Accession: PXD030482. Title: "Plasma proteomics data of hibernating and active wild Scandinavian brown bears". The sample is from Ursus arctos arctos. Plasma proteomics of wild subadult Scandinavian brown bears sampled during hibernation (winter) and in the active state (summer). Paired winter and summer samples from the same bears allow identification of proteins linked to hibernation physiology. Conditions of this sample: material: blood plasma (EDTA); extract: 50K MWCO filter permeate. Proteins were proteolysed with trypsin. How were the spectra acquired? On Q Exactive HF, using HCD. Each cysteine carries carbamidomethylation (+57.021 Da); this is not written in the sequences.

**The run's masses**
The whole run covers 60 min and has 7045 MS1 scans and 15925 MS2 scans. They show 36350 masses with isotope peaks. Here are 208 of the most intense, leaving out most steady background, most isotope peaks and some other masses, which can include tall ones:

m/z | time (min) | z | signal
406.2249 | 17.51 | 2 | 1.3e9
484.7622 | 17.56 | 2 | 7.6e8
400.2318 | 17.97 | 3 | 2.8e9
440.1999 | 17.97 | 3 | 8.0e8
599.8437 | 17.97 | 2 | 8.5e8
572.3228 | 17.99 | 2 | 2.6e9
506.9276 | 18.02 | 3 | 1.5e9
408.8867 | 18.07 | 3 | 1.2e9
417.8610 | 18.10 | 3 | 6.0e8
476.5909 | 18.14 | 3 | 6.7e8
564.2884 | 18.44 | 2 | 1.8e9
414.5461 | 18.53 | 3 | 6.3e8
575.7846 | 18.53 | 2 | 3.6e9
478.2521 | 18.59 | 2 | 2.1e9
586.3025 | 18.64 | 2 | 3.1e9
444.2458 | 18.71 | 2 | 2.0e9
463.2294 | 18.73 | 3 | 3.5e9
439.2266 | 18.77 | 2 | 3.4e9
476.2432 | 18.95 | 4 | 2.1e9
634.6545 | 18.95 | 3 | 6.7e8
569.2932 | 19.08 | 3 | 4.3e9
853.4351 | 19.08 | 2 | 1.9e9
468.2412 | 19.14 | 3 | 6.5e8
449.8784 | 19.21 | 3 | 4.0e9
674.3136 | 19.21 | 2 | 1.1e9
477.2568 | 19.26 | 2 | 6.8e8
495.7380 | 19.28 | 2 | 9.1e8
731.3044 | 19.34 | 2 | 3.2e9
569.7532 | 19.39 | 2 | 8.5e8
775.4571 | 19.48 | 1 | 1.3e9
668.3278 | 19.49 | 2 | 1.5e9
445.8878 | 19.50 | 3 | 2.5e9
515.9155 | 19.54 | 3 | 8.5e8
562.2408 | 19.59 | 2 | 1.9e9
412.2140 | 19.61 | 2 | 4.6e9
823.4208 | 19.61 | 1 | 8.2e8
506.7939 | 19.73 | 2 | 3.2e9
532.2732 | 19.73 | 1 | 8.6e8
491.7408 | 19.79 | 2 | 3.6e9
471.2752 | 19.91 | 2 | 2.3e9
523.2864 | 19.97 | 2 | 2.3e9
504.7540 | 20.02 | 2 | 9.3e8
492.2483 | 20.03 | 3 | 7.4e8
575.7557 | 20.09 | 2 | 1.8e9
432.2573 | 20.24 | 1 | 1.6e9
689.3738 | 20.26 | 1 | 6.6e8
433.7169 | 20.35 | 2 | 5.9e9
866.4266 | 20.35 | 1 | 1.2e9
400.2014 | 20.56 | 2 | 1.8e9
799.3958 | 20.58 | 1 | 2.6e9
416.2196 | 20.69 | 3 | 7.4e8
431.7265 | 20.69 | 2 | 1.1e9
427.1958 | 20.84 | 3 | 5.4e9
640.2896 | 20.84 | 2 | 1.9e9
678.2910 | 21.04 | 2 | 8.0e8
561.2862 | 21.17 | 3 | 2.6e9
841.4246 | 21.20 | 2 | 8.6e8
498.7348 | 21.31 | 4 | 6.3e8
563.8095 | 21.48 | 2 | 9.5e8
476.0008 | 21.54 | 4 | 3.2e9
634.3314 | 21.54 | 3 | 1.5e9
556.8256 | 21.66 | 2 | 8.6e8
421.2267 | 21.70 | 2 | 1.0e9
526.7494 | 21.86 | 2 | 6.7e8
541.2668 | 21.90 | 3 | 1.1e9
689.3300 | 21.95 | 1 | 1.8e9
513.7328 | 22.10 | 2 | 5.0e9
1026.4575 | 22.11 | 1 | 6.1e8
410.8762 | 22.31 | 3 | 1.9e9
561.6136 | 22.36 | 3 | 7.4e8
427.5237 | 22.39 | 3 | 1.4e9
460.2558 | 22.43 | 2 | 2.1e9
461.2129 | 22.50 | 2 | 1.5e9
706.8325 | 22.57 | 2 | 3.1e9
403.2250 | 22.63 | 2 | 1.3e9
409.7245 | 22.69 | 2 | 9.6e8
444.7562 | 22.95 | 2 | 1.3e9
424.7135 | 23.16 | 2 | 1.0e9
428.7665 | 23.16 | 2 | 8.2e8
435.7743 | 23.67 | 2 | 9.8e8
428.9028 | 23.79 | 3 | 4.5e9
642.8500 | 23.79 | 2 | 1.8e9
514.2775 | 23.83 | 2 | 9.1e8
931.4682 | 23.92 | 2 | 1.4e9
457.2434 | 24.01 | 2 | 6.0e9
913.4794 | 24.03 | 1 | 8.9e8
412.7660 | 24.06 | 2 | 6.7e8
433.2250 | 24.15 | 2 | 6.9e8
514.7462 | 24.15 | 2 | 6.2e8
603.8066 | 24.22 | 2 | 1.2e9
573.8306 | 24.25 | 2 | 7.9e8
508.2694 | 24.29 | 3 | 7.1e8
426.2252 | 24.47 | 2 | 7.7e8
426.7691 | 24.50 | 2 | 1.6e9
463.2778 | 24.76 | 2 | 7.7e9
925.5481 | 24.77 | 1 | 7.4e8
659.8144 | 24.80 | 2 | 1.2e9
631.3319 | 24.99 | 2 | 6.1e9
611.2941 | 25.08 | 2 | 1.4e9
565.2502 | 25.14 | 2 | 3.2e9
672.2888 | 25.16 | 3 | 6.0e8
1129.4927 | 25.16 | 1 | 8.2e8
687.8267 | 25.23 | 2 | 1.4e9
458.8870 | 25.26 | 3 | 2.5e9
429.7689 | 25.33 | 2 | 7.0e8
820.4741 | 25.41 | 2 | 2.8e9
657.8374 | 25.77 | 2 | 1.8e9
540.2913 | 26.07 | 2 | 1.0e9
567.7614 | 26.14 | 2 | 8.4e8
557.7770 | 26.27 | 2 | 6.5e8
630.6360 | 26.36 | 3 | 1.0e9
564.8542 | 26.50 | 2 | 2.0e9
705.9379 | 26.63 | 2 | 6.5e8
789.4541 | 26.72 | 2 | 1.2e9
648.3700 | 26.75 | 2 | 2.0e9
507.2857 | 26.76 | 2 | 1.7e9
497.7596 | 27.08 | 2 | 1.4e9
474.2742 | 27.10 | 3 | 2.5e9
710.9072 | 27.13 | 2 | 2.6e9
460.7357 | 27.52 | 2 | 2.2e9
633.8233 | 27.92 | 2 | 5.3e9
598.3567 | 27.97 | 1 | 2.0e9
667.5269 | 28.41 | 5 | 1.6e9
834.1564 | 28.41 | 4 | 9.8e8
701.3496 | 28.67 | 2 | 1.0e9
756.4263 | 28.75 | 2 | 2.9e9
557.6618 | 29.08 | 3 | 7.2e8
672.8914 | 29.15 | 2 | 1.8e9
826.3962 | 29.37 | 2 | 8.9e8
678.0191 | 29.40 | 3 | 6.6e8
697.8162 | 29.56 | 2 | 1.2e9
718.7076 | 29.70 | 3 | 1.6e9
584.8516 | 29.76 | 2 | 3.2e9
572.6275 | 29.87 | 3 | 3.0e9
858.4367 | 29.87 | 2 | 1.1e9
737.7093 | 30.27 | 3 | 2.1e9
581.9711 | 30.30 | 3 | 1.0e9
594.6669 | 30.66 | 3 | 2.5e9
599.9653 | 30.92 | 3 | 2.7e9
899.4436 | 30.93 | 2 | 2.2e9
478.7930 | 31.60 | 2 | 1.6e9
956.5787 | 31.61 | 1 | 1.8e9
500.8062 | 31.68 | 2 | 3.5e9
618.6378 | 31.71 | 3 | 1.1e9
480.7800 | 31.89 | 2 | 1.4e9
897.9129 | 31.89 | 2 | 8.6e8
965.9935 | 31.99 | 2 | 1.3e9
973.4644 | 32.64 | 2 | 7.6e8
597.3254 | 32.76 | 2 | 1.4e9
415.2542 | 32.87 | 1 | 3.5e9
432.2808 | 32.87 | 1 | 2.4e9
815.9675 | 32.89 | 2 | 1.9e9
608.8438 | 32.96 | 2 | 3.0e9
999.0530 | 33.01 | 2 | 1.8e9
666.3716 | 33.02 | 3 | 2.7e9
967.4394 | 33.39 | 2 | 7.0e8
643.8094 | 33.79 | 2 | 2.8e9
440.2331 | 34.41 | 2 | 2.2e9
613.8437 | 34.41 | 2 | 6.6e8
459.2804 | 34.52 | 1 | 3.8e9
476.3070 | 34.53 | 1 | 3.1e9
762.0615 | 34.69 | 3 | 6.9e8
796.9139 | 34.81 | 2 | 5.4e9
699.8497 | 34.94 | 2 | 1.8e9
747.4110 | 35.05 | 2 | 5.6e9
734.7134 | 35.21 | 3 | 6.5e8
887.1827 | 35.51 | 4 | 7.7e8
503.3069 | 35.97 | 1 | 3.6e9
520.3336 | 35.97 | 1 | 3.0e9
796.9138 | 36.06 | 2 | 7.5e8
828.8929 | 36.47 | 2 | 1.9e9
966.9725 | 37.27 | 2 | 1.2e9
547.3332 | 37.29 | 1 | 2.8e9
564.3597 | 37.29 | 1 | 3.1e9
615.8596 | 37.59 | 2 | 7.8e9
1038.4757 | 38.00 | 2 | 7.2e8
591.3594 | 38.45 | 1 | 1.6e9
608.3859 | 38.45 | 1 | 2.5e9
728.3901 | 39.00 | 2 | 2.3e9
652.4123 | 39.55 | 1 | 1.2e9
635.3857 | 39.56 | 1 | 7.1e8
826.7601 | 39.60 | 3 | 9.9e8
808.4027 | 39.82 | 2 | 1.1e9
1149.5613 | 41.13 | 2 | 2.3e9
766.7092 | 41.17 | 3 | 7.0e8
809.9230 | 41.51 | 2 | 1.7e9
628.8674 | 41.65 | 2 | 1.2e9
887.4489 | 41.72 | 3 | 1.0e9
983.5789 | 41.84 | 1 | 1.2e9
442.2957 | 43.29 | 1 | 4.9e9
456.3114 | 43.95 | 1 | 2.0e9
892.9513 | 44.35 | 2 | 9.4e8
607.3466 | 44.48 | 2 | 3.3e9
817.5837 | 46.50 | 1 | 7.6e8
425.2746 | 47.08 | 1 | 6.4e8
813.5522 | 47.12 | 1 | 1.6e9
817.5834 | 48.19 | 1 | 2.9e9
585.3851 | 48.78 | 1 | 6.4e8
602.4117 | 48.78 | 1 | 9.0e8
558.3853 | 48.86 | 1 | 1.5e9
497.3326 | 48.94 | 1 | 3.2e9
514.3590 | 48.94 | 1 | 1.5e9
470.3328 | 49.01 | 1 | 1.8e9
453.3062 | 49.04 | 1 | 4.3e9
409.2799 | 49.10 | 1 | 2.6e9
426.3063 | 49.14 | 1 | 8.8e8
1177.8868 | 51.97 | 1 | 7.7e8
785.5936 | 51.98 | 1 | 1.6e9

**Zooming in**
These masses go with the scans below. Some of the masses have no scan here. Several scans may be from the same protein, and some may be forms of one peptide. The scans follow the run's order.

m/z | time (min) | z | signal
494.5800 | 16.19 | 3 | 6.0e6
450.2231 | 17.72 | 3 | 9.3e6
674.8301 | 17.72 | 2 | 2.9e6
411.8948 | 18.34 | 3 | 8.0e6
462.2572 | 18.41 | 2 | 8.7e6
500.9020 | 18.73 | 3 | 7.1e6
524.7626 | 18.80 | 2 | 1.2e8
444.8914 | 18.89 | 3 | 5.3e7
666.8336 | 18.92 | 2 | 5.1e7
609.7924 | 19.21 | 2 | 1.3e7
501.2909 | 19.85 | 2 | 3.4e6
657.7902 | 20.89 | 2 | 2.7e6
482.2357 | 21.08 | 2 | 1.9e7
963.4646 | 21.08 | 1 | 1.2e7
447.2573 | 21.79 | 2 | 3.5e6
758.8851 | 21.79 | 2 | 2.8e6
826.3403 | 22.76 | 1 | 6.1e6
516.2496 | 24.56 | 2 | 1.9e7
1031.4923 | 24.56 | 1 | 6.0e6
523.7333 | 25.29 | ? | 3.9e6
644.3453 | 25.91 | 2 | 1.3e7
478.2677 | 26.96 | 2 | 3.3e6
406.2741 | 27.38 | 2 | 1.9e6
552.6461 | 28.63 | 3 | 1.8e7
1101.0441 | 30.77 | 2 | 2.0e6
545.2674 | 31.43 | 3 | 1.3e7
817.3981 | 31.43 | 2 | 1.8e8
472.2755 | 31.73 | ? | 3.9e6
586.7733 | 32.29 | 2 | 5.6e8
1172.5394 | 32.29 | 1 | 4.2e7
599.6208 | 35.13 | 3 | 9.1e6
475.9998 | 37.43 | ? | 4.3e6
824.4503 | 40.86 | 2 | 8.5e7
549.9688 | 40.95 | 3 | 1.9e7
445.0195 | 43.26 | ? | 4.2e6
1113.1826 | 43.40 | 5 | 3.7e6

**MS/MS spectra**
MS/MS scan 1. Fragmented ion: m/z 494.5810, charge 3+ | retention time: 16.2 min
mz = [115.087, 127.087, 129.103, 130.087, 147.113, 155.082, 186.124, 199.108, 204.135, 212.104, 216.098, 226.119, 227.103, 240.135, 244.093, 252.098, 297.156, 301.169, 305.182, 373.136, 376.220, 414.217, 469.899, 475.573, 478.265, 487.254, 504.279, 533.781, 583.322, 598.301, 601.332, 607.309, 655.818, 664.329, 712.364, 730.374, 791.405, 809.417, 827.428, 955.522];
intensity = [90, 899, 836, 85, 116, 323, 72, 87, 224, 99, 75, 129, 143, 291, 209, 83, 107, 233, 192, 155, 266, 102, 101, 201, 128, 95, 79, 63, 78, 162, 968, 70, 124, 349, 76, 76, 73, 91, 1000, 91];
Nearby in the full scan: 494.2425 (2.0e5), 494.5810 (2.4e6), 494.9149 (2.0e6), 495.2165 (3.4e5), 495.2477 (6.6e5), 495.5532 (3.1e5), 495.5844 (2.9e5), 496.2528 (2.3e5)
Shortlist:
1. GPNEEKPEPQATGK (0.99)
Interpreted peaks:
- 127.087: a(2)
- 129.103: y(1)-H2O
- 130.087: y(1)-NH3
- 147.113: y(1)
- 155.082: b(2)
- 186.124: y(2)-H2O
- 199.108: PE-CO internal
- 204.135: y(2)
- 212.104: PN internal
- 216.098: NE-CO internal
- 226.119: PQ internal
- 227.103: PE internal
- 244.093: NE internal
- 252.098: b(3)-NH3
- 297.156: PQA internal
- 301.169: y(6)(2+)
- 305.182: y(3)
- 373.136: NEE internal
- 376.220: y(4)
- 414.217: y(8)(2+)
- 475.573: y(13)(3+)
- 478.265: y(9)(2+)
- 487.254: y(5)-NH3
- 504.279: y(5)
- 533.781: y(10)-H2O(2+)
- 583.322: y(6)-H2O
- 598.301: y(11)-H2O(2+)
- 601.332: y(6)
- 607.309: y(11)(2+)
- 655.818: y(12)-NH3(2+)
- 664.329: y(12)(2+)
- 712.364: y(7)-H2O
- 730.374: y(7)
- 809.417: y(8)-H2O
- 827.428: y(8)
- 955.522: y(9)

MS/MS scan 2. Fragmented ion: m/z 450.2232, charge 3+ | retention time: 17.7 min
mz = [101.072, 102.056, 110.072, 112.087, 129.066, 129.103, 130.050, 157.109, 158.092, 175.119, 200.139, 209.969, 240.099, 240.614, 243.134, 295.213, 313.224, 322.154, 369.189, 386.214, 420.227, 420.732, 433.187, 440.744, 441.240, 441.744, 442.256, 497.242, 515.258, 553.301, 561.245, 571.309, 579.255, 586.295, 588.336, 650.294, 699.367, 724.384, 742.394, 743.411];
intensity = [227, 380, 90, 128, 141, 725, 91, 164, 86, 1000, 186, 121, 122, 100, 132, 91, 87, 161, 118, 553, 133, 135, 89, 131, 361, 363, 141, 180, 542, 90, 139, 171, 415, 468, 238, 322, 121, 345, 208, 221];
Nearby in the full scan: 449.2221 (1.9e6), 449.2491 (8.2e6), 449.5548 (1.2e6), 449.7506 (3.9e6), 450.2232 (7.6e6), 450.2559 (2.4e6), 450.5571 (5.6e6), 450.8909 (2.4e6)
Shortlist:
1. AKLEEQAEQM(ox)R (0.99)
Interpreted peaks:
- 101.072: imm Q
- 102.056: imm E
- 112.087: imm R-NH3
- 157.109: y(1)-H2O
- 158.092: y(1)-NH3
- 175.119: y(1)
- 200.139: b(2)
- 295.213: b(3)-H2O
- 313.224: b(3)
- 322.154: y(2)
- 386.214: y(3)-CH4SO
- 433.187: y(3)-NH3
- 515.258: y(4)-CH4SO
- 553.301: b(5)-H2O
- 561.245: y(4)-H2O
- 571.309: b(5)
- 579.255: y(4)
- 586.295: y(5)-CH4SO
- 650.294: y(5)
- 699.367: b(6)

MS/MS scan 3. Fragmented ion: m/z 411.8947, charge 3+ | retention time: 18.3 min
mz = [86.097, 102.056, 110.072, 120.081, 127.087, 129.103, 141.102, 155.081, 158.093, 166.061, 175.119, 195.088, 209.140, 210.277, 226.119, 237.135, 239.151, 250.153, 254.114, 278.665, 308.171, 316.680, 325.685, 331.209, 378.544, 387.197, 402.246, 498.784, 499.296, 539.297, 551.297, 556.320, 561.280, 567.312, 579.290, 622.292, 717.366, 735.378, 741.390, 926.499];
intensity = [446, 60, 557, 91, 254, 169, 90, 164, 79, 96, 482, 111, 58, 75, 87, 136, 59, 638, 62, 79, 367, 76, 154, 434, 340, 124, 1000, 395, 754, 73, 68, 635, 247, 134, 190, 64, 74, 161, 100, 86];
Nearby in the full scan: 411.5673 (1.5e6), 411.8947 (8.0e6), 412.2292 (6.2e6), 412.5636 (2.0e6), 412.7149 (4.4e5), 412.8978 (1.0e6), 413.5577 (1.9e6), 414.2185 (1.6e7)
Shortlist:
1. IGHP(ox)GTVGPAGVR (0.70)
Interpreted peaks:
- 86.097: imm L/I
- 110.072: imm H
- 127.087: GP-CO internal
- 155.081: GP internal
- 158.093: y(1)-NH3
- 175.119: y(1)
- 195.088: GH internal
- 226.119: GPA internal
- 250.153: y(5)(2+)
- 278.665: y(6)(2+)
- 308.171: b(3)
- 331.209: y(3)
- 402.246: y(4)
- 499.296: y(5)
- 539.297: y(6)-NH3
- 551.297: a(6)
- 556.320: y(6)
- 561.280: b(6)-H2O
- 579.290: b(6)
- 717.366: b(8)-H2O
- 735.378: b(8)
- 926.499: y(10)

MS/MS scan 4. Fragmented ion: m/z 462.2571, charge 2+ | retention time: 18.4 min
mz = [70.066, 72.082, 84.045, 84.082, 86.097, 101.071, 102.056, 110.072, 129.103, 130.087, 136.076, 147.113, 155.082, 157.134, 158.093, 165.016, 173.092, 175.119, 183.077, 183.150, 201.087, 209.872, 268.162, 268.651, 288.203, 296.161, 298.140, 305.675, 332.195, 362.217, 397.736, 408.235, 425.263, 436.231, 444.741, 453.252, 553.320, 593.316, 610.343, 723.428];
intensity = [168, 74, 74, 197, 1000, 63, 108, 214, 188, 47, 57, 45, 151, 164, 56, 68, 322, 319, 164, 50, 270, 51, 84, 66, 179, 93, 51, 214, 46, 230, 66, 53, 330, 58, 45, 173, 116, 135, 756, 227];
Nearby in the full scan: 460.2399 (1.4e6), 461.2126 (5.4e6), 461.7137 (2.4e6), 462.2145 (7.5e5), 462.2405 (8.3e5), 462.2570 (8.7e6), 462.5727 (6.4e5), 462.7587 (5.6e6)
Shortlist:
1. EALGQHLR (0.99)
Interpreted peaks:
- 84.045: imm E-H2O
- 86.097: imm L/I
- 101.071: imm Q
- 102.056: a(1)
- 110.072: imm H
- 158.093: y(1)-NH3
- 173.092: a(2)
- 175.119: y(1)
- 183.077: b(2)-H2O
- 201.087: b(2)
- 268.651: y(4)-NH3(2+)
- 288.203: y(2)
- 296.161: b(3)-H2O
- 305.675: y(5)(2+)
- 362.217: y(6)(2+)
- 397.736: y(7)(2+)
- 408.235: y(3)-NH3
- 425.263: y(3)
- 436.231: LGQH internal
- 453.252: prec-H2O(2+)
- 553.320: y(4)
- 593.316: y(5)-NH3
- 610.343: y(5)
- 723.428: y(6)

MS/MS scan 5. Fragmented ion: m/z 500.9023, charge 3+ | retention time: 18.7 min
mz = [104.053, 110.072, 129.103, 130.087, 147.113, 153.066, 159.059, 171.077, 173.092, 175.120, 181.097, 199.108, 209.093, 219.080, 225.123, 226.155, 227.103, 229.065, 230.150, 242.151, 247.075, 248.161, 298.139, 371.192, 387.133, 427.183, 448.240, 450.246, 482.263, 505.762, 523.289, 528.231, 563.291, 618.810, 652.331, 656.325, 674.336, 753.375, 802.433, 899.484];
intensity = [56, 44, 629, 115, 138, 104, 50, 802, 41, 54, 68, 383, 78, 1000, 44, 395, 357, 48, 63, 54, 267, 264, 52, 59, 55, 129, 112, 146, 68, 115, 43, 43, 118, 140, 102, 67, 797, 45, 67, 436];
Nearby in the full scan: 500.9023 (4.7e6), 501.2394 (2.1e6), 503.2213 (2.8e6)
Shortlist:
1. DMEPEPKPEAETK (0.99)
Interpreted peaks:
- 104.053: imm M
- 129.103: y(1)-H2O
- 130.087: y(1)-NH3
- 147.113: y(1)
- 199.108: EP-CO internal
- 209.093: EP-H2O internal
- 219.080: a(2)
- 226.155: PK internal
- 227.103: EP internal
- 229.065: b(2)-H2O
- 230.150: y(2)-H2O
- 247.075: b(2)
- 248.161: y(2)
- 298.139: PEA internal
- 427.183: PEAE internal
- 448.240: y(4)
- 450.246: y(8)(2+)
- 505.762: y(9)-H2O(2+)
- 523.289: PKPEA internal
- 528.231: PEAET internal
- 563.291: y(10)(2+)
- 618.810: y(11)-H2O(2+)
- 652.331: PKPEAE internal
- 656.325: y(6)-H2O
- 674.336: y(6)
- 802.433: y(7)
- 899.484: y(8)

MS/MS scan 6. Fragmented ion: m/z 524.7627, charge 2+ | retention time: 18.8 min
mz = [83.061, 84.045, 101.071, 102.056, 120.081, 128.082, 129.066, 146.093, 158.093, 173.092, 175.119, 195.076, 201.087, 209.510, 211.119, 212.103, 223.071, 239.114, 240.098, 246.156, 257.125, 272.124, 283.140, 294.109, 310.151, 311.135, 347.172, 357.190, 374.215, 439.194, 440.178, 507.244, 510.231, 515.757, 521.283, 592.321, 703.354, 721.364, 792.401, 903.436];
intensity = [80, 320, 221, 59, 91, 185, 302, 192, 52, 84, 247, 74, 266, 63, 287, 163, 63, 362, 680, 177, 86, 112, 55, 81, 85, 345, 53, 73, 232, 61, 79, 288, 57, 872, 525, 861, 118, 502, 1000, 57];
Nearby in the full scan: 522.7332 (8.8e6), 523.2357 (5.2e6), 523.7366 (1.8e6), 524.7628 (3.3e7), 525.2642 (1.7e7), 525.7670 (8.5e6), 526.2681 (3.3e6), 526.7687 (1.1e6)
Shortlist:
1. QQAEAFQAR (0.99)
Interpreted peaks:
- 84.045: imm E-H2O
- 101.071: a(1)
- 102.056: imm E
- 120.081: imm F
- 158.093: y(1)-NH3
- 173.092: AE-CO internal
- 175.119: y(1)
- 201.087: AE internal
- 239.114: b(2)-H2O
- 240.098: b(2)-NH3
- 246.156: y(2)
- 257.125: b(2)
- 272.124: AEA internal
- 310.151: b(3)-H2O
- 311.135: b(3)-NH3
- 347.172: AFQ internal
- 357.190: y(3)-NH3
- 374.215: y(3)
- 439.194: b(4)-H2O
- 440.178: b(4)-NH3
- 510.231: b(5)-H2O
- 515.757: prec-H2O(2+)
- 521.283: y(4)
- 592.321: y(5)
- 703.354: y(6)-H2O
- 721.364: y(6)
- 792.401: y(7)
- 903.436: y(8)-NH3

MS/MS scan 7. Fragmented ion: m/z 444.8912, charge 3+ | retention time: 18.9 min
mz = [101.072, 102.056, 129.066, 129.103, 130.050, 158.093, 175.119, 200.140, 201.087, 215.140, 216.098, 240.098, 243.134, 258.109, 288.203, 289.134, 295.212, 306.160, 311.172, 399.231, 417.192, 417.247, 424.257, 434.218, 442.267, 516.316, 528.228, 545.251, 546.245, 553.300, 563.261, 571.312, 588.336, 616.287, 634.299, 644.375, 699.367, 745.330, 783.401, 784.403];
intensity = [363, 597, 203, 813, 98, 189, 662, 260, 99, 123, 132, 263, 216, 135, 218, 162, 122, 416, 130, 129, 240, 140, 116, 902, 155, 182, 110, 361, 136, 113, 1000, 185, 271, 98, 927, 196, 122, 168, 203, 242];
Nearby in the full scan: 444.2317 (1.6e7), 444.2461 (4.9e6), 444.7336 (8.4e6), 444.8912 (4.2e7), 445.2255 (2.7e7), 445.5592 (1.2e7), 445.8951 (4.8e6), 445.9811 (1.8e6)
Compared with scan 2, this peptide measures about 16.00 Da lighter. Recurring here: scan 2's b(2), b(5), b(6) and y(1). Moved by the same mass: that scan's y(2) to 306.160, y(4) to 563.261, y(5) to 634.299.
Shortlist:
1. AKLEEQAEQMR (0.99)
Interpreted peaks:
- 101.072: imm Q
- 102.056: imm E
- 158.093: y(1)-NH3
- 175.119: y(1)
- 200.140: b(2)
- 201.087: AE internal
- 215.140: LE-CO internal
- 240.098: EQ-H2O internal
- 243.134: LE internal
- 258.109: EQ internal
- 289.134: y(2)-NH3
- 295.212: b(3)-H2O
- 306.160: y(2)
- 417.192: y(3)-NH3
- 424.257: b(4)-H2O
- 434.218: y(3)
- 442.267: b(4)
- 545.251: y(4)-H2O
- 553.300: b(5)-H2O
- 563.261: y(4)
- 571.312: b(5)
- 616.287: y(5)-H2O
- 634.299: y(5)
- 699.367: b(6)
- 745.330: y(6)-NH3

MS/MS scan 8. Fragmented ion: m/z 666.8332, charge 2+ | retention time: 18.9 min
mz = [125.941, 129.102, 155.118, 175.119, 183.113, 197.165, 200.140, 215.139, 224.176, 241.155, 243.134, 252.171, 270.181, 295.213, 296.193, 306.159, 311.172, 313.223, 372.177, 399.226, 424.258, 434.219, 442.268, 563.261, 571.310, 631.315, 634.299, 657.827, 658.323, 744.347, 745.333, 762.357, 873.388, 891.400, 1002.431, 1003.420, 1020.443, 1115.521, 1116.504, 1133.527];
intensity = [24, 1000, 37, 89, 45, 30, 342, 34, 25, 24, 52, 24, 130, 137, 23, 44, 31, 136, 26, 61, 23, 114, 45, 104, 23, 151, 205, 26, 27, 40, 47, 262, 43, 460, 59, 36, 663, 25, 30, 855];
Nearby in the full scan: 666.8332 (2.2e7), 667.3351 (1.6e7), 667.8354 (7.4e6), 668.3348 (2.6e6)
The same neutral mass as scan 7, at another charge and at about the same time. The peaks in common include scan 7's b(2), b(4), b(5), y(1), y(2), y(3), y(4) and y(5).
Shortlist:
1. AKLEEQAEQMR (0.99)
Interpreted peaks:
- 175.119: y(1)
- 183.113: b(2)-NH3
- 200.140: b(2)
- 215.139: LE-CO internal
- 243.134: LE internal
- 295.213: b(3)-H2O
- 306.159: y(2)
- 313.223: b(3)
- 372.177: LEE internal
- 424.258: b(4)-H2O
- 434.219: y(3)
- 442.268: b(4)
- 563.261: y(4)
- 571.310: b(5)
- 631.315: y(10)(2+)
- 634.299: y(5)
- 657.827: prec-H2O(2+)
- 658.323: prec-NH3(2+)
- 744.347: y(6)-H2O
- 745.333: y(6)-NH3
- 762.357: y(6)
- 873.388: y(7)-H2O
- 891.400: y(7)
- 1002.431: y(8)-H2O
- 1003.420: y(8)-NH3
- 1020.443: y(8)
- 1115.521: y(9)-H2O
- 1116.504: y(9)-NH3
- 1133.527: y(9)

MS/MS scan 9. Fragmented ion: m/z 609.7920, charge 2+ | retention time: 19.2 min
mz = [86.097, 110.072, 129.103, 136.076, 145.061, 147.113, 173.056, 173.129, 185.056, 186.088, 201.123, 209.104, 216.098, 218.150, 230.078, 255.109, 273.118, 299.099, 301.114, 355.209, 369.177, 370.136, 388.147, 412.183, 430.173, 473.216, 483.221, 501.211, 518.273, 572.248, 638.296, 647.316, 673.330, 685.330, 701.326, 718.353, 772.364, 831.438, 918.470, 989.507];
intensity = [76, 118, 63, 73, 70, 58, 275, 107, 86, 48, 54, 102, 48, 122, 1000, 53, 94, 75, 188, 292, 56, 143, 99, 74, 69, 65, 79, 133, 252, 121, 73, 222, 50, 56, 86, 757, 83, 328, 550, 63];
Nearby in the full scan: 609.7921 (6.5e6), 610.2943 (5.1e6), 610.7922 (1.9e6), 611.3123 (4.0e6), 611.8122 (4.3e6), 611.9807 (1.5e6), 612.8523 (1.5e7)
Shortlist:
1. EGGGSLAEYHAK (0.99)
Interpreted peaks:
- 86.097: imm L/I
- 110.072: imm H
- 129.103: y(1)-H2O
- 136.076: imm Y
- 145.061: GS internal
- 147.113: y(1)
- 201.123: y(2)-NH3
- 209.104: HA internal
- 216.098: a(3)
- 218.150: y(2)
- 273.118: a(4)
- 301.114: b(4)
- 355.209: y(3)
- 370.136: b(5)-H2O
- 388.147: b(5)
- 430.173: EYH internal
- 483.221: b(6)-H2O
- 501.211: AEYH internal
- 518.273: y(4)
- 647.316: y(5)
- 701.326: y(6)-NH3
- 718.353: y(6)
- 831.438: y(7)
- 918.470: y(8)

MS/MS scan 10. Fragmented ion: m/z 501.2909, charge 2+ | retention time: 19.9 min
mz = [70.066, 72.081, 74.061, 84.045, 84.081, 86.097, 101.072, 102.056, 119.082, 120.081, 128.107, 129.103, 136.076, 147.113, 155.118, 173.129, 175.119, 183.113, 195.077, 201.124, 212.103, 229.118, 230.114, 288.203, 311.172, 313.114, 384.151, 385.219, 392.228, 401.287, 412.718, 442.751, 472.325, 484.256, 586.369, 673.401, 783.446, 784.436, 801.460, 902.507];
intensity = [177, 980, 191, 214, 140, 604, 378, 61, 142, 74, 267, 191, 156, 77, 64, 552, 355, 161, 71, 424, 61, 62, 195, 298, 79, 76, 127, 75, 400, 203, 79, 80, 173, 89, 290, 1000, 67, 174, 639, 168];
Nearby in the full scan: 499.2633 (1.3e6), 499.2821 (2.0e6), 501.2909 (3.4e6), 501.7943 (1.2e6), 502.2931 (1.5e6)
Shortlist:
1. VTQSNAILR (0.99)
Interpreted peaks:
- 72.081: imm V
- 74.061: imm T
- 84.045: imm Q-NH3
- 86.097: imm L/I
- 101.072: imm Q
- 173.129: a(2)
- 175.119: y(1)
- 183.113: b(2)-H2O
- 201.124: b(2)
- 212.103: TQ-H2O internal
- 230.114: TQ internal
- 288.203: y(2)
- 311.172: b(3)-H2O
- 392.228: y(7)-H2O(2+)
- 401.287: y(3)
- 442.751: y(8)-H2O(2+)
- 472.325: y(4)
- 586.369: y(5)
- 673.401: y(6)
- 783.446: y(7)-H2O
- 784.436: y(7)-NH3
- 801.460: y(7)
- 902.507: y(8)

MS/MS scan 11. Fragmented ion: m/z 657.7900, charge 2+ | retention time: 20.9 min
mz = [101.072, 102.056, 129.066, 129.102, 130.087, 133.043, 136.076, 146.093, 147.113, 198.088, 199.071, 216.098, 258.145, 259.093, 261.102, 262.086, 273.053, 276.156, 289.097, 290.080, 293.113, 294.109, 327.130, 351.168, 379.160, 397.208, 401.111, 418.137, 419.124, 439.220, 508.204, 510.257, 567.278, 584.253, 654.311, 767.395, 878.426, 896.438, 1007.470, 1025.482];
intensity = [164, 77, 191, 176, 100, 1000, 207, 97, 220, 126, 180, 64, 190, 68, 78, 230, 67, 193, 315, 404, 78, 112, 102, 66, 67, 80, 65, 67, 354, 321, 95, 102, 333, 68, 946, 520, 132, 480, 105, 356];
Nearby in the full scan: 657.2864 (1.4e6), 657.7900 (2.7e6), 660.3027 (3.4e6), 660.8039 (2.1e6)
Shortlist:
1. GACEEISGAYEK selected as M+1 (0.99)
Interpreted peaks:
- 101.072: a(2)
- 102.056: imm E
- 129.066: b(2)
- 129.102: y(1)-H2O
- 130.087: y(1)-NH3
- 133.043: imm C(cam)
- 136.076: imm Y
- 147.113: y(1)
- 198.088: SGA-H2O internal
- 216.098: SGA internal
- 258.145: y(2)-H2O
- 259.093: EE internal
- 261.102: a(3)
- 262.086: CE-CO internal
- 276.156: y(2)
- 289.097: b(3)
- 290.080: CE internal
- 293.113: YE internal
- 379.160: SGAY internal
- 401.111: CEE-H2O internal
- 418.137: b(4)
- 419.124: CEE internal
- 439.220: y(3)
- 510.257: y(4)
- 567.278: y(5)
- 584.253: y(10)-H2O(2+)
- 654.311: y(6)
- 767.395: y(7)
- 878.426: y(8)-H2O
- 896.438: y(8)
- 1007.470: y(9)-H2O
- 1025.482: y(9)

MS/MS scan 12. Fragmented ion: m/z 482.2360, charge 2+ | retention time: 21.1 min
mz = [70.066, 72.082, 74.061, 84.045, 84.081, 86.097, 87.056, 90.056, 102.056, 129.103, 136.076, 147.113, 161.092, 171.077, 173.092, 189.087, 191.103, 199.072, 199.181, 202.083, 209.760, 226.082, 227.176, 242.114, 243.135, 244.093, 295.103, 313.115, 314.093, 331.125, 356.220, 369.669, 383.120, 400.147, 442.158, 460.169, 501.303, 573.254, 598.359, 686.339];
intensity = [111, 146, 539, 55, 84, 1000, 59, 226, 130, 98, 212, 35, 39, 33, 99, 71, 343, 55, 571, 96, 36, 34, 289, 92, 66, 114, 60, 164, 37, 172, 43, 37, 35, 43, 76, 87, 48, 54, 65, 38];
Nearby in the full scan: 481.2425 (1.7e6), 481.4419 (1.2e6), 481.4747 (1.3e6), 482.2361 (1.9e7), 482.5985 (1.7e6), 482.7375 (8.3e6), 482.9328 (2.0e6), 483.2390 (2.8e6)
Shortlist:
1. ILESNESTA (0.98)
Interpreted peaks:
- 74.061: imm T
- 84.045: imm E-H2O
- 86.097: imm L/I
- 87.056: imm N
- 90.056: y(1)
- 102.056: imm E
- 161.092: ST-CO internal
- 171.077: ST-H2O internal
- 173.092: y(2)-H2O
- 189.087: ST internal
- 191.103: y(2)
- 199.181: a(2)
- 202.083: SN internal
- 226.082: NE-H2O internal
- 227.176: b(2)
- 243.135: LE internal
- 244.093: NE internal
- 313.115: ESN-H2O internal
- 331.125: ESN internal
- 356.220: b(3)
- 460.169: ESNE internal
- 686.339: b(6)

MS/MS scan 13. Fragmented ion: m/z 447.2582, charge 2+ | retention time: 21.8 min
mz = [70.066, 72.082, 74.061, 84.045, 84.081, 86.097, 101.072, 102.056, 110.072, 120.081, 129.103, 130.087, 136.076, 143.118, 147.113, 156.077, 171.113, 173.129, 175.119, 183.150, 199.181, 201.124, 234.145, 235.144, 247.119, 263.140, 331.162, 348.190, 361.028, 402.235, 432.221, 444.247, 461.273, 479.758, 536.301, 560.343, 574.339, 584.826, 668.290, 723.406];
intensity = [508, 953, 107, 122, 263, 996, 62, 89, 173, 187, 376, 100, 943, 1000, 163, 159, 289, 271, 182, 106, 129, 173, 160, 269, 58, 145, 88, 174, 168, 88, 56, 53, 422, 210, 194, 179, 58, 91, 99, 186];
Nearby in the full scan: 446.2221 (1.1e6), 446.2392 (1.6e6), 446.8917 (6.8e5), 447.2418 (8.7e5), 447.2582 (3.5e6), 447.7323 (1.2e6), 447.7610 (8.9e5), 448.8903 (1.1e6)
Shortlist:
1. AVYVLNSK (0.99)
Interpreted peaks:
- 72.082: imm V
- 84.081: imm K-NH3
- 86.097: imm L/I
- 129.103: y(1)-H2O
- 130.087: y(1)-NH3
- 136.076: imm Y
- 143.118: a(2)
- 147.113: y(1)
- 171.113: b(2)
- 234.145: y(2)
- 235.144: VY-CO internal
- 263.140: VY internal
- 331.162: y(3)-NH3
- 348.190: y(3)
- 444.247: y(4)-NH3
- 461.273: y(4)
- 560.343: y(5)
- 723.406: y(6)

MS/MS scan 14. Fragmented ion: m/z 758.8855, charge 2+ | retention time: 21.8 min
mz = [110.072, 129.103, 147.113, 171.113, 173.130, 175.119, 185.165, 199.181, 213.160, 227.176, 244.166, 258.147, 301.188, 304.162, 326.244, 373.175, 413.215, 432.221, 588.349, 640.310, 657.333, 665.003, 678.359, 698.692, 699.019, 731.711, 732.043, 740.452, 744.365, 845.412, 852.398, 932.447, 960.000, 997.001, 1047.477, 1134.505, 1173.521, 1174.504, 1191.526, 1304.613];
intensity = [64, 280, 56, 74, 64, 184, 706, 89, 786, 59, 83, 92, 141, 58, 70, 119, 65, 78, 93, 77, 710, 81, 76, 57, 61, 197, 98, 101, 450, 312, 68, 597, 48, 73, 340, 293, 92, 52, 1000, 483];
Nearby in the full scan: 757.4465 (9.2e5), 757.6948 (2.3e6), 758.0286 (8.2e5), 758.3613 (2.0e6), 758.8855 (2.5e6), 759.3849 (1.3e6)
Shortlist:
1. VLLGSDSTSPQQER (0.99)
Interpreted peaks:
- 171.113: LG internal
- 175.119: y(1)
- 185.165: a(2)
- 199.181: LL-CO internal
- 213.160: b(2)
- 227.176: LL internal
- 258.147: LGS internal
- 304.162: y(2)
- 326.244: b(3)
- 373.175: LGSD internal
- 432.221: y(3)
- 640.310: y(5)-NH3
- 657.333: y(5)
- 744.365: y(6)
- 845.412: y(7)
- 932.447: y(8)
- 1047.477: y(9)
- 1134.505: y(10)
- 1173.521: y(11)-H2O
- 1174.504: y(11)-NH3
- 1191.526: y(11)
- 1304.613: y(12)

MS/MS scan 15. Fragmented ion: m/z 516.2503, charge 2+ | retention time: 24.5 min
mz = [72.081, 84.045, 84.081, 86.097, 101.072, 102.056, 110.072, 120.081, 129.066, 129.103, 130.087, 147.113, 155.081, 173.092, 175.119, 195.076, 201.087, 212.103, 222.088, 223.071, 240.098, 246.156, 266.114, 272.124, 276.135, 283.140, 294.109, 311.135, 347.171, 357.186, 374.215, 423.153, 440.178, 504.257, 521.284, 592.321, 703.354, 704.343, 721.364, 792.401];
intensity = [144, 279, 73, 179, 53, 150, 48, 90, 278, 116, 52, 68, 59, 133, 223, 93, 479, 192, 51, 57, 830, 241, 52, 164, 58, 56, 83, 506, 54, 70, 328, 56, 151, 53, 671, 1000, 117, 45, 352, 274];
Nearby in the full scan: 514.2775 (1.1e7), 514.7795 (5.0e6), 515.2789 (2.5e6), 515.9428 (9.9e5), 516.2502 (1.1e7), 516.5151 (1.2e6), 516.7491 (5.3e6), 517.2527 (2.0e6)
Against scan 6, the neutral mass is about 17.02 Da lighter. The peaks in common include that scan's y(1), y(2), y(3), y(4), y(5), y(6) and y(7). Shifted by that mass: scan 6's b(2) to 240.098.
Shortlist:
1. (pyro)-QQAEAFQAR (0.99)
Interpreted peaks:
- 84.045: a(1)
- 101.072: imm Q
- 102.056: imm E
- 120.081: imm F
- 173.092: AE-CO internal
- 175.119: y(1)
- 201.087: AE internal
- 212.103: a(2)
- 222.088: b(2)-H2O
- 223.071: b(2)-NH3
- 240.098: b(2)
- 246.156: y(2)
- 272.124: AEA internal
- 276.135: FQ internal
- 283.140: a(3)
- 294.109: b(3)-NH3
- 311.135: b(3)
- 347.171: AFQ internal
- 357.186: y(3)-NH3
- 374.215: y(3)
- 423.153: b(4)-NH3
- 440.178: b(4)
- 504.257: y(4)-NH3
- 521.284: y(4)
- 592.321: y(5)
- 703.354: y(6)-H2O
- 704.343: y(6)-NH3
- 721.364: y(6)
- 792.401: y(7)

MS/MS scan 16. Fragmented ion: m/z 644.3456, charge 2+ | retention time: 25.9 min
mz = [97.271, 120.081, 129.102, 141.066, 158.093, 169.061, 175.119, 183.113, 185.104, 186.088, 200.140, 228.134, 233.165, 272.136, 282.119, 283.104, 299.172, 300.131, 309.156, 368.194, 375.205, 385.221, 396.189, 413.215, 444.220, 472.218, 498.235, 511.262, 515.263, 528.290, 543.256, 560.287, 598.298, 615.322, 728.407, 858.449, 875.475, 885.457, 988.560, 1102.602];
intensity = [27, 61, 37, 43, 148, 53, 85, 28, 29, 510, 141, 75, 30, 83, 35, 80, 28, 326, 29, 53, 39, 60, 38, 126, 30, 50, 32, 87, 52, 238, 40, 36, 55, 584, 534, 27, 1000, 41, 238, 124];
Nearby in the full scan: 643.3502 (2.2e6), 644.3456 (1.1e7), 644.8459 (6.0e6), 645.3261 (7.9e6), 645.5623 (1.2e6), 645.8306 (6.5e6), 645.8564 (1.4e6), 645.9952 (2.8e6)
Shortlist:
1. NANIFISPQQR (0.99)
Interpreted peaks:
- 120.081: imm F
- 158.093: a(2)
- 169.061: b(2)-NH3
- 175.119: y(1)
- 186.088: b(2)
- 200.140: NI-CO internal
- 228.134: NI internal
- 272.136: a(3)
- 282.119: b(3)-H2O
- 283.104: b(3)-NH3
- 299.172: ANI internal
- 300.131: b(3)
- 375.205: NIF internal
- 385.221: a(4)
- 396.189: b(4)-NH3
- 413.215: b(4)
- 511.262: y(4)-NH3
- 528.290: y(4)
- 543.256: b(5)-NH3
- 560.287: b(5)
- 598.298: y(5)-NH3
- 615.322: y(5)
- 728.407: y(6)
- 858.449: y(7)-NH3
- 875.475: y(7)
- 988.560: y(8)
- 1102.602: y(9)

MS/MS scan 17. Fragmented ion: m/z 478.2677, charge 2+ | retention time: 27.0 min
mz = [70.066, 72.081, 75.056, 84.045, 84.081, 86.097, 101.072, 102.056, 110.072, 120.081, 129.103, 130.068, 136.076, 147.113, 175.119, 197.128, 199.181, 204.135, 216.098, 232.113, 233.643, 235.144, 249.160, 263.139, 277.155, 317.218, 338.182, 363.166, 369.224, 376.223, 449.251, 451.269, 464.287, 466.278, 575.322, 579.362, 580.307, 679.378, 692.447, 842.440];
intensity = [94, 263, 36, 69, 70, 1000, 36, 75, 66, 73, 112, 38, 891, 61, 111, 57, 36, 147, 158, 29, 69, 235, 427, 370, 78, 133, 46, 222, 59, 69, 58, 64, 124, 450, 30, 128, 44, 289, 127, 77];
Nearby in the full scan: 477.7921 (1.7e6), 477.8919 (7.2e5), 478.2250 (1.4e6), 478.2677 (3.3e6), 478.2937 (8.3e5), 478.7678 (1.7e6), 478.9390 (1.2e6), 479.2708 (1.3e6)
Shortlist:
1. LYSQFLGK (0.95)
Interpreted peaks:
- 84.045: imm Q-NH3
- 84.081: imm K-NH3
- 86.097: imm L/I
- 101.072: imm Q
- 120.081: imm F
- 129.103: y(1)-H2O
- 136.076: imm Y
- 147.113: y(1)
- 204.135: y(2)
- 216.098: SQ internal
- 249.160: a(2)
- 277.155: b(2)
- 317.218: y(3)
- 363.166: SQF internal
- 464.287: y(4)
- 575.322: y(5)-NH3
- 679.378: y(6)
- 842.440: y(7)

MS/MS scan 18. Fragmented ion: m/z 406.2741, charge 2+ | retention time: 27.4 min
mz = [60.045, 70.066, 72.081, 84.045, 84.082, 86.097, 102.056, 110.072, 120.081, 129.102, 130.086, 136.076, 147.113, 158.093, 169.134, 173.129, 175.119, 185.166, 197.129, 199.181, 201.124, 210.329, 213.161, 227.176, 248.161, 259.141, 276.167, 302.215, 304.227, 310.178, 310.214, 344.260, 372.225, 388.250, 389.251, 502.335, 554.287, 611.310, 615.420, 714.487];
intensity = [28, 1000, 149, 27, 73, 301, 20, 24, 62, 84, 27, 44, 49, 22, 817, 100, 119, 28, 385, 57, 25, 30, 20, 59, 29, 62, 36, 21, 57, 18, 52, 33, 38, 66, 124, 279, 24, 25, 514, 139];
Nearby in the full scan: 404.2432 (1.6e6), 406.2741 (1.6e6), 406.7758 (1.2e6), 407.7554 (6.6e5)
Shortlist:
1. PVIILTR (0.98)
Interpreted peaks:
- 70.066: imm P
- 72.081: imm V
- 86.097: imm L/I
- 158.093: y(1)-NH3
- 169.134: a(2)
- 175.119: y(1)
- 185.166: VI-CO internal
- 197.129: b(2)
- 199.181: II-CO internal
- 213.161: VI internal
- 227.176: II internal
- 259.141: y(2)-NH3
- 276.167: y(2)
- 310.214: b(3)
- 372.225: y(3)-NH3
- 389.251: y(3)
- 502.335: y(4)
- 615.420: y(5)
- 714.487: y(6)

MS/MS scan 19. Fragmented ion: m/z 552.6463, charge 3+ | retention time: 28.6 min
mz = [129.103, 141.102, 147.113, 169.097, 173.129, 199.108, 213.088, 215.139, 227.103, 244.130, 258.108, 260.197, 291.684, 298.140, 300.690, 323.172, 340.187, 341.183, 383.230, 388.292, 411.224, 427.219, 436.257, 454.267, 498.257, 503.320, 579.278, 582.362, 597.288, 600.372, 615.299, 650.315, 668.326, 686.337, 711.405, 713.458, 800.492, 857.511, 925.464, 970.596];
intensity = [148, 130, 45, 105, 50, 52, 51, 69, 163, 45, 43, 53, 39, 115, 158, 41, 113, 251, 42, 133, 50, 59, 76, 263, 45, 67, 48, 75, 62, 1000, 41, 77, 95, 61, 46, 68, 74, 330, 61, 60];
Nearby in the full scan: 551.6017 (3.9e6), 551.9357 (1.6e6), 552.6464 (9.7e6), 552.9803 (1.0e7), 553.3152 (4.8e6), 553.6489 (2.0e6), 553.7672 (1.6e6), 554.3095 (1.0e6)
Shortlist:
1. APEISSTLGSIPDKLK (0.99)
Interpreted peaks:
- 129.103: y(1)-H2O
- 141.102: a(2)
- 147.113: y(1)
- 169.097: b(2)
- 199.108: PE-CO internal
- 213.088: PD internal
- 215.139: TL internal
- 227.103: PE internal
- 244.130: DK internal
- 260.197: y(2)
- 291.684: y(5)-H2O(2+)
- 298.140: b(3)
- 300.690: y(5)(2+)
- 340.187: PEI internal
- 341.183: PDK internal
- 383.230: a(4)
- 388.292: y(3)
- 411.224: b(4)
- 427.219: PEIS internal
- 454.267: IPDK internal
- 498.257: b(5)
- 503.320: y(4)
- 582.362: y(5)-H2O
- 600.372: y(5)
- 615.299: PEISST internal
- 668.326: b(7)-H2O
- 686.337: b(7)
- 713.458: y(6)
- 800.492: y(7)
- 857.511: y(8)
- 925.464: b(10)-H2O
- 970.596: y(9)

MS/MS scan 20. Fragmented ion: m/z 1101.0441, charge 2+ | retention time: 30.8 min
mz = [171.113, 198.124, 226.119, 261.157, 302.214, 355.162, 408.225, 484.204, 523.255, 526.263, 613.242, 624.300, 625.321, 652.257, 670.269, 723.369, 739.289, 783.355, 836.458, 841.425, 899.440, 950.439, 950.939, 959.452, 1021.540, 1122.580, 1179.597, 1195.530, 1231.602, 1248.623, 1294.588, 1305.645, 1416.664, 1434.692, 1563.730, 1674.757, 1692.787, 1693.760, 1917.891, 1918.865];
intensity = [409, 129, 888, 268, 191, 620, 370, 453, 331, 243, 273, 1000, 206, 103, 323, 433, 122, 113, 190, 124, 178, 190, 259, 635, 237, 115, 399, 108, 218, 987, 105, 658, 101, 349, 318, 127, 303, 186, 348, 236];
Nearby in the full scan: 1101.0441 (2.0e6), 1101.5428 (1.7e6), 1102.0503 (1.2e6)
Shortlist:
1. AVLPQEEEGS(-h2o)GTGQLVTDFNK (0.90)
Interpreted peaks:
- 171.113: b(2)
- 198.124: PQ-CO internal
- 226.119: PQ internal
- 261.157: y(2)
- 355.162: PQE internal
- 408.225: y(3)
- 484.204: PQEE internal
- 523.255: y(4)
- 624.300: y(5)
- 670.269: PQEEEG internal
- 723.369: y(6)
- 836.458: y(7)
- 950.439: y(18)-H2O(2+)
- 950.939: y(18)-NH3(2+)
- 959.452: y(18)(2+)
- 1021.540: y(9)
- 1122.580: y(10)
- 1179.597: y(11)
- 1231.602: y(12)-NH3
- 1248.623: y(12)
- 1305.645: y(13)
- 1416.664: y(14)-H2O
- 1434.692: y(14)
- 1563.730: y(15)
- 1674.757: y(16)-H2O
- 1692.787: y(16)
- 1917.891: y(18)

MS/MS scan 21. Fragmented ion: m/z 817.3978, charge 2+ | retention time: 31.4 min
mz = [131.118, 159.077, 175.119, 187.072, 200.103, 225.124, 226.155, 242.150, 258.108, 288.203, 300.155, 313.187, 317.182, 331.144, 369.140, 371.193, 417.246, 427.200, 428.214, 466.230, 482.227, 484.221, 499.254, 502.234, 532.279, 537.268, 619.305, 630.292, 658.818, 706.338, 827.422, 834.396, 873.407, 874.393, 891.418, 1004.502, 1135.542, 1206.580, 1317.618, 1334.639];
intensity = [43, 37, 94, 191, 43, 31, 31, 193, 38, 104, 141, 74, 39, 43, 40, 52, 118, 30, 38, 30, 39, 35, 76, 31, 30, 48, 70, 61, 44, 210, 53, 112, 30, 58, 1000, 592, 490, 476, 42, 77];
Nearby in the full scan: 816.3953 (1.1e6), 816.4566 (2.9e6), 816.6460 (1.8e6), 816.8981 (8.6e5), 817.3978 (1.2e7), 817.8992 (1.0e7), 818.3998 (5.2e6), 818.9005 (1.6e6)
Shortlist:
1. GELQAMLGQSSDELR (0.99)
Interpreted peaks:
- 159.077: a(2)
- 175.119: y(1)
- 187.072: b(2)
- 200.103: QA internal
- 242.150: LQ internal
- 288.203: y(2)
- 300.155: b(3)
- 313.187: LQA internal
- 331.144: QAM internal
- 371.193: ELQ internal
- 417.246: y(3)
- 428.214: b(4)
- 482.227: b(5)-NH3
- 499.254: b(5)
- 532.279: y(4)
- 619.305: y(5)
- 630.292: b(6)
- 658.818: y(12)-H2O(2+)
- 706.338: y(6)
- 834.396: y(7)
- 873.407: y(8)-H2O
- 874.393: y(8)-NH3
- 891.418: y(8)
- 1004.502: y(9)
- 1135.542: y(10)
- 1206.580: y(11)
- 1317.618: y(12)-NH3
- 1334.639: y(12)

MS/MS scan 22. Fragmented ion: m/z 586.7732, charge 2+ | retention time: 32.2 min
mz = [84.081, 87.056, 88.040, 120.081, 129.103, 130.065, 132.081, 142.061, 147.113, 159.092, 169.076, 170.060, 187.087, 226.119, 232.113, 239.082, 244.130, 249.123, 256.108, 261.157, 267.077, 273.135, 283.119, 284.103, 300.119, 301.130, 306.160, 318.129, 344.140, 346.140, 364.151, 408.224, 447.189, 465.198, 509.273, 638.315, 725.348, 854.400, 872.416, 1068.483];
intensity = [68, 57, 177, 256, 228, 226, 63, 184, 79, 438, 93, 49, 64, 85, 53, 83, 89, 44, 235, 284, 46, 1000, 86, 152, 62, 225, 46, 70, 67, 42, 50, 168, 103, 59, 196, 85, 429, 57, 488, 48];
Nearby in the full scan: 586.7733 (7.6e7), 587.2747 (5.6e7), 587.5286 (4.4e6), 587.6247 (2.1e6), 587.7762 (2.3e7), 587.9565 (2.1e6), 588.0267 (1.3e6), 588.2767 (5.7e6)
Shortlist:
1. NWFSETFNK (0.99)
Interpreted peaks:
- 84.081: imm K-NH3
- 87.056: a(1)
- 120.081: imm F
- 129.103: y(1)-H2O
- 147.113: y(1)
- 159.092: imm W
- 244.130: y(2)-NH3
- 249.123: TF internal
- 261.157: y(2)
- 273.135: a(2)
- 283.119: b(2)-H2O
- 284.103: b(2)-NH3
- 300.119: SET-H2O internal
- 301.130: b(2)
- 318.129: SET internal
- 346.140: FSE-H2O internal
- 364.151: FSE internal
- 408.224: y(3)
- 465.198: FSET internal
- 509.273: y(4)
- 638.315: y(5)
- 725.348: y(6)
- 854.400: y(7)-H2O
- 872.416: y(7)

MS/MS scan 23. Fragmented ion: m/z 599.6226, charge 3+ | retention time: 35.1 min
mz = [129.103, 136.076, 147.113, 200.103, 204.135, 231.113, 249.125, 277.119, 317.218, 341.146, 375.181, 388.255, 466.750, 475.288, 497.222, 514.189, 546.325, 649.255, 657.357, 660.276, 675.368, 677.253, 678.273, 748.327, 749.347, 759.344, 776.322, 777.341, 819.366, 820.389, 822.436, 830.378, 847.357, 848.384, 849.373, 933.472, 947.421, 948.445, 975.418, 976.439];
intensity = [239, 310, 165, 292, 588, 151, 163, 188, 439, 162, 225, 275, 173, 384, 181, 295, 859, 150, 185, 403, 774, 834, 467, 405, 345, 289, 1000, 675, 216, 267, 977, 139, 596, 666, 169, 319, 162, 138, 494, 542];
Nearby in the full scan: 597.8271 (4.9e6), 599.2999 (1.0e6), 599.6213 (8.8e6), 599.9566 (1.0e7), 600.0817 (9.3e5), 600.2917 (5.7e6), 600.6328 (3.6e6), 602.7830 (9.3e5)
Shortlist: none found

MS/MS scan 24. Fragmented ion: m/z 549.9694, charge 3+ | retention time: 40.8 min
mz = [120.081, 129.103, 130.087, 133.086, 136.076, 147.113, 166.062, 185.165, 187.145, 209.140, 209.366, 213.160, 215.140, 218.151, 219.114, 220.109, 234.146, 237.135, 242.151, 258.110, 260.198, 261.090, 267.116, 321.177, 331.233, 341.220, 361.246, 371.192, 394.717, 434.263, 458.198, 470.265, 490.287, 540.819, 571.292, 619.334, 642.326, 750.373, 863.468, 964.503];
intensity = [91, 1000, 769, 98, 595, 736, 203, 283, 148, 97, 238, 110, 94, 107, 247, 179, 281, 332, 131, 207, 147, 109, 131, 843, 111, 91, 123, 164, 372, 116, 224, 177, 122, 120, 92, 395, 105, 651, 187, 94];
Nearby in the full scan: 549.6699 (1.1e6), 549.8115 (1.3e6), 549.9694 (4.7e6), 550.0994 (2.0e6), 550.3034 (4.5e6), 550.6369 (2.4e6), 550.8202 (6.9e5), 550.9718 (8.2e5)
Shortlist:
1. VIQELTTLMEETLK (0.99)
Interpreted peaks:
- 129.103: y(1)-H2O
- 130.087: y(1)-NH3
- 147.113: y(1)
- 185.165: a(2)
- 187.145: LT-CO internal
- 213.160: b(2)
- 215.140: LT internal
- 237.135: y(4)-NH3(2+)
- 242.151: IQ internal
- 258.110: QE internal
- 260.198: y(2)
- 261.090: ME internal
- 341.220: b(3)
- 361.246: y(3)
- 371.192: IQE internal
- 470.265: b(4)
- 490.287: y(4)
- 619.334: y(5)
- 750.373: y(6)
- 863.468: y(7)
- 964.503: y(8)

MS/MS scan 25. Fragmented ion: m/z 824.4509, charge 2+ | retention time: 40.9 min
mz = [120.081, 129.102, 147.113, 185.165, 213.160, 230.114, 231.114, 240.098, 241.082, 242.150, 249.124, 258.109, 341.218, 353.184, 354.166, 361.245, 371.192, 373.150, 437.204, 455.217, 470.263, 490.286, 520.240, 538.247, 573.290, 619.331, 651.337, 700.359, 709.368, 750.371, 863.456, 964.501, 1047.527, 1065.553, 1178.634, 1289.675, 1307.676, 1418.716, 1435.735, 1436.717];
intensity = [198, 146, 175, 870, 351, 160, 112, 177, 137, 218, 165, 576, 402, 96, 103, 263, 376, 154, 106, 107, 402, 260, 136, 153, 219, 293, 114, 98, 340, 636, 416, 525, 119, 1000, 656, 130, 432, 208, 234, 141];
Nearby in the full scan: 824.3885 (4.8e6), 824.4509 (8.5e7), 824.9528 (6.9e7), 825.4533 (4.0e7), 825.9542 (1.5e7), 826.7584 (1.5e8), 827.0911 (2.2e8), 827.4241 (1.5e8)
The same neutral mass as scan 24, in a different charge state and at about the same time. The peaks in common include scan 24's b(4), y(1), y(3), y(4), y(5), y(6), y(7) and y(8).
Shortlist:
1. VIQELTTLMEETLK (0.99)
Interpreted peaks:
- 129.102: y(1)-H2O
- 147.113: y(1)
- 185.165: a(2)
- 213.160: b(2)
- 230.114: QE-CO internal
- 240.098: QE-H2O internal
- 242.150: IQ internal
- 258.109: QE internal
- 341.218: b(3)
- 353.184: IQE-H2O internal
- 361.245: y(3)
- 371.192: IQE internal
- 470.263: b(4)
- 490.286: y(4)
- 619.331: y(5)
- 709.368: y(12)-H2O(2+)
- 750.371: y(6)
- 863.456: y(7)
- 964.501: y(8)
- 1065.553: y(9)
- 1178.634: y(10)
- 1289.675: y(11)-H2O
- 1307.676: y(11)
- 1418.716: y(12)-NH3
- 1435.735: y(12)

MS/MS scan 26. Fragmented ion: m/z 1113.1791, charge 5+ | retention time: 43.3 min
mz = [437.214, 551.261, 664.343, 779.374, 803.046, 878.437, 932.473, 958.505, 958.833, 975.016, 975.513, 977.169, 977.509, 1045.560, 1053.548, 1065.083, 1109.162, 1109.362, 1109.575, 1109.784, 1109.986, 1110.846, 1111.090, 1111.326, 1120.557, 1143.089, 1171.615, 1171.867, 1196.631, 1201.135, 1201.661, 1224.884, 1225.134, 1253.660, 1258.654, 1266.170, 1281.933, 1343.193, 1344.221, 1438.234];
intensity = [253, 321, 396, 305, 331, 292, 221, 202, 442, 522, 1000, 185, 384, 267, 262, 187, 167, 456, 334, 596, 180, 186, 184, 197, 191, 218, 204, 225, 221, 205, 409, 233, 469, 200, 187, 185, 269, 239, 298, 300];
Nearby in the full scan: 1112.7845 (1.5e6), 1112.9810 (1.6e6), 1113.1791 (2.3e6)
Shortlist: no peptide assigned

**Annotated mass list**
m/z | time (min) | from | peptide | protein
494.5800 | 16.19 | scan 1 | GPNEEKPEPQATGK | Trans-golgi network protein 2 (A0A452SU43)
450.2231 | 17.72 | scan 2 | AKLEEQAEQM(ox)R | APOE
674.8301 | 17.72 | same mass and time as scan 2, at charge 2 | AKLEEQAEQM(ox)R | APOE
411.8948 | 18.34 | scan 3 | IGHP(ox)GTVGPAGVR (uncertain) | COL1A2, if the peptide is right
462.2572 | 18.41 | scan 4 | EALGQHLR | APOE
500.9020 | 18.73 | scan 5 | DMEPEPKPEAETK | APOE
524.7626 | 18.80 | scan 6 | QQAEAFQAR | APOE
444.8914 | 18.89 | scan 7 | AKLEEQAEQMR | APOE
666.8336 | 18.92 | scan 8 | AKLEEQAEQMR | APOE
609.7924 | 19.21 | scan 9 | EGGGSLAEYHAK | APOA1 of Bos taurus, a contaminant
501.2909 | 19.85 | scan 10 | VTQSNAILR | Glutathione S-transferase (A0A452QGM9)
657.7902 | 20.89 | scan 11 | GACEEISGAYEK selected as M+1 | Protein AMBP (A0A384DH26)
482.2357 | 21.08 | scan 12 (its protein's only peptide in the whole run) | ILESNESTA | PPBP (rests on one peptide)
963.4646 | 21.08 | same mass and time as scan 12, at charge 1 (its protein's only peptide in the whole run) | ILESNESTA | PPBP (rests on one peptide)
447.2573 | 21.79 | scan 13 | AVYVLNSK | Complement C3 (A0A452RWD6)
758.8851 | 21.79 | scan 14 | VLLGSDSTSPQQER | Trans-golgi network protein 2 (A0A452SU43)
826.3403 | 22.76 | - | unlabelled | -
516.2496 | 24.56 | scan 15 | (pyro)-QQAEAFQAR | APOE
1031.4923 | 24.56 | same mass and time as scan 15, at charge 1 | (pyro)-QQAEAFQAR | APOE
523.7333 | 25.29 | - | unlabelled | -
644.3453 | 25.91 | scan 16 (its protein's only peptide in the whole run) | NANIFISPQQR | Matrix Gla protein (A0A384DEN5) (rests on one peptide)
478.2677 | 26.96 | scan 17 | LYSQFLGK | Glutathione S-transferase (A0A452QGM9)
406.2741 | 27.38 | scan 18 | PVIILTR | Complement C3 (A0A452RWD6)
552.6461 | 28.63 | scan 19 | APEISSTLGSIPDKLK | APOC1
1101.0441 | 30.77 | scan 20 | AVLPQEEEGS(-h2o)GTGQLVTDFNK | Protein AMBP (A0A384DH26)
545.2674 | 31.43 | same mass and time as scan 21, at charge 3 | GELQAMLGQSSDELR | APOE
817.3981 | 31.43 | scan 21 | GELQAMLGQSSDELR | APOE
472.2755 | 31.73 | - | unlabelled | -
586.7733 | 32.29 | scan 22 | NWFSETFNK | APOC1
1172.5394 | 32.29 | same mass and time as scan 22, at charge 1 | NWFSETFNK | APOC1
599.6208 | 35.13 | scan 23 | unlabelled | -
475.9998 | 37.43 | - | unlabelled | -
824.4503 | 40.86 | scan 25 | VIQELTTLMEETLK | APOE
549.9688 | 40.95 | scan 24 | VIQELTTLMEETLK | APOE
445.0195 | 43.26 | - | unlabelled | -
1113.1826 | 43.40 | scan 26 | unlabelled | -

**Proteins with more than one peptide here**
- Scans 1 and 14: 2 peptides of Trans-golgi network protein 2 (A0A452SU43, Ursus americanus). These scans cover residues 50-63 and 245-258 of its 413 residues.
- Scans 2, 4, 5, 6, 7, 8, 15, 21, 24 and 25: 6 peptides of Apolipoprotein E (APOE, A0A384BKM2, Ursus maritimus). These scans cover residues 19-31, 80-93, 144-158, 232-239 and 265-284 of its 323 residues.
- Scans 10 and 17: 2 peptides of Glutathione S-transferase (A0A452QGM9, Ursus americanus). These scans cover residues 108-116 and 175-182 of its 256 residues.
- Scans 11 and 20: 2 peptides of Protein AMBP (LOC103678663, A0A384DH26, Ursus maritimus). These scans cover residues 89-100 and 206-226 of its 352 residues.
- Scans 13 and 18: 2 peptides of Complement C3 (A0A452RWD6, Ursus americanus). These scans cover residues 597-604 and 1010-1016 of its 1660 residues.
- Scans 19 and 22: 2 peptides of Apolipoprotein C-I (APOC1, P0DPH6, Ursus maritimus). These scans cover residues 27-42 and 70-78 of its 88 residues.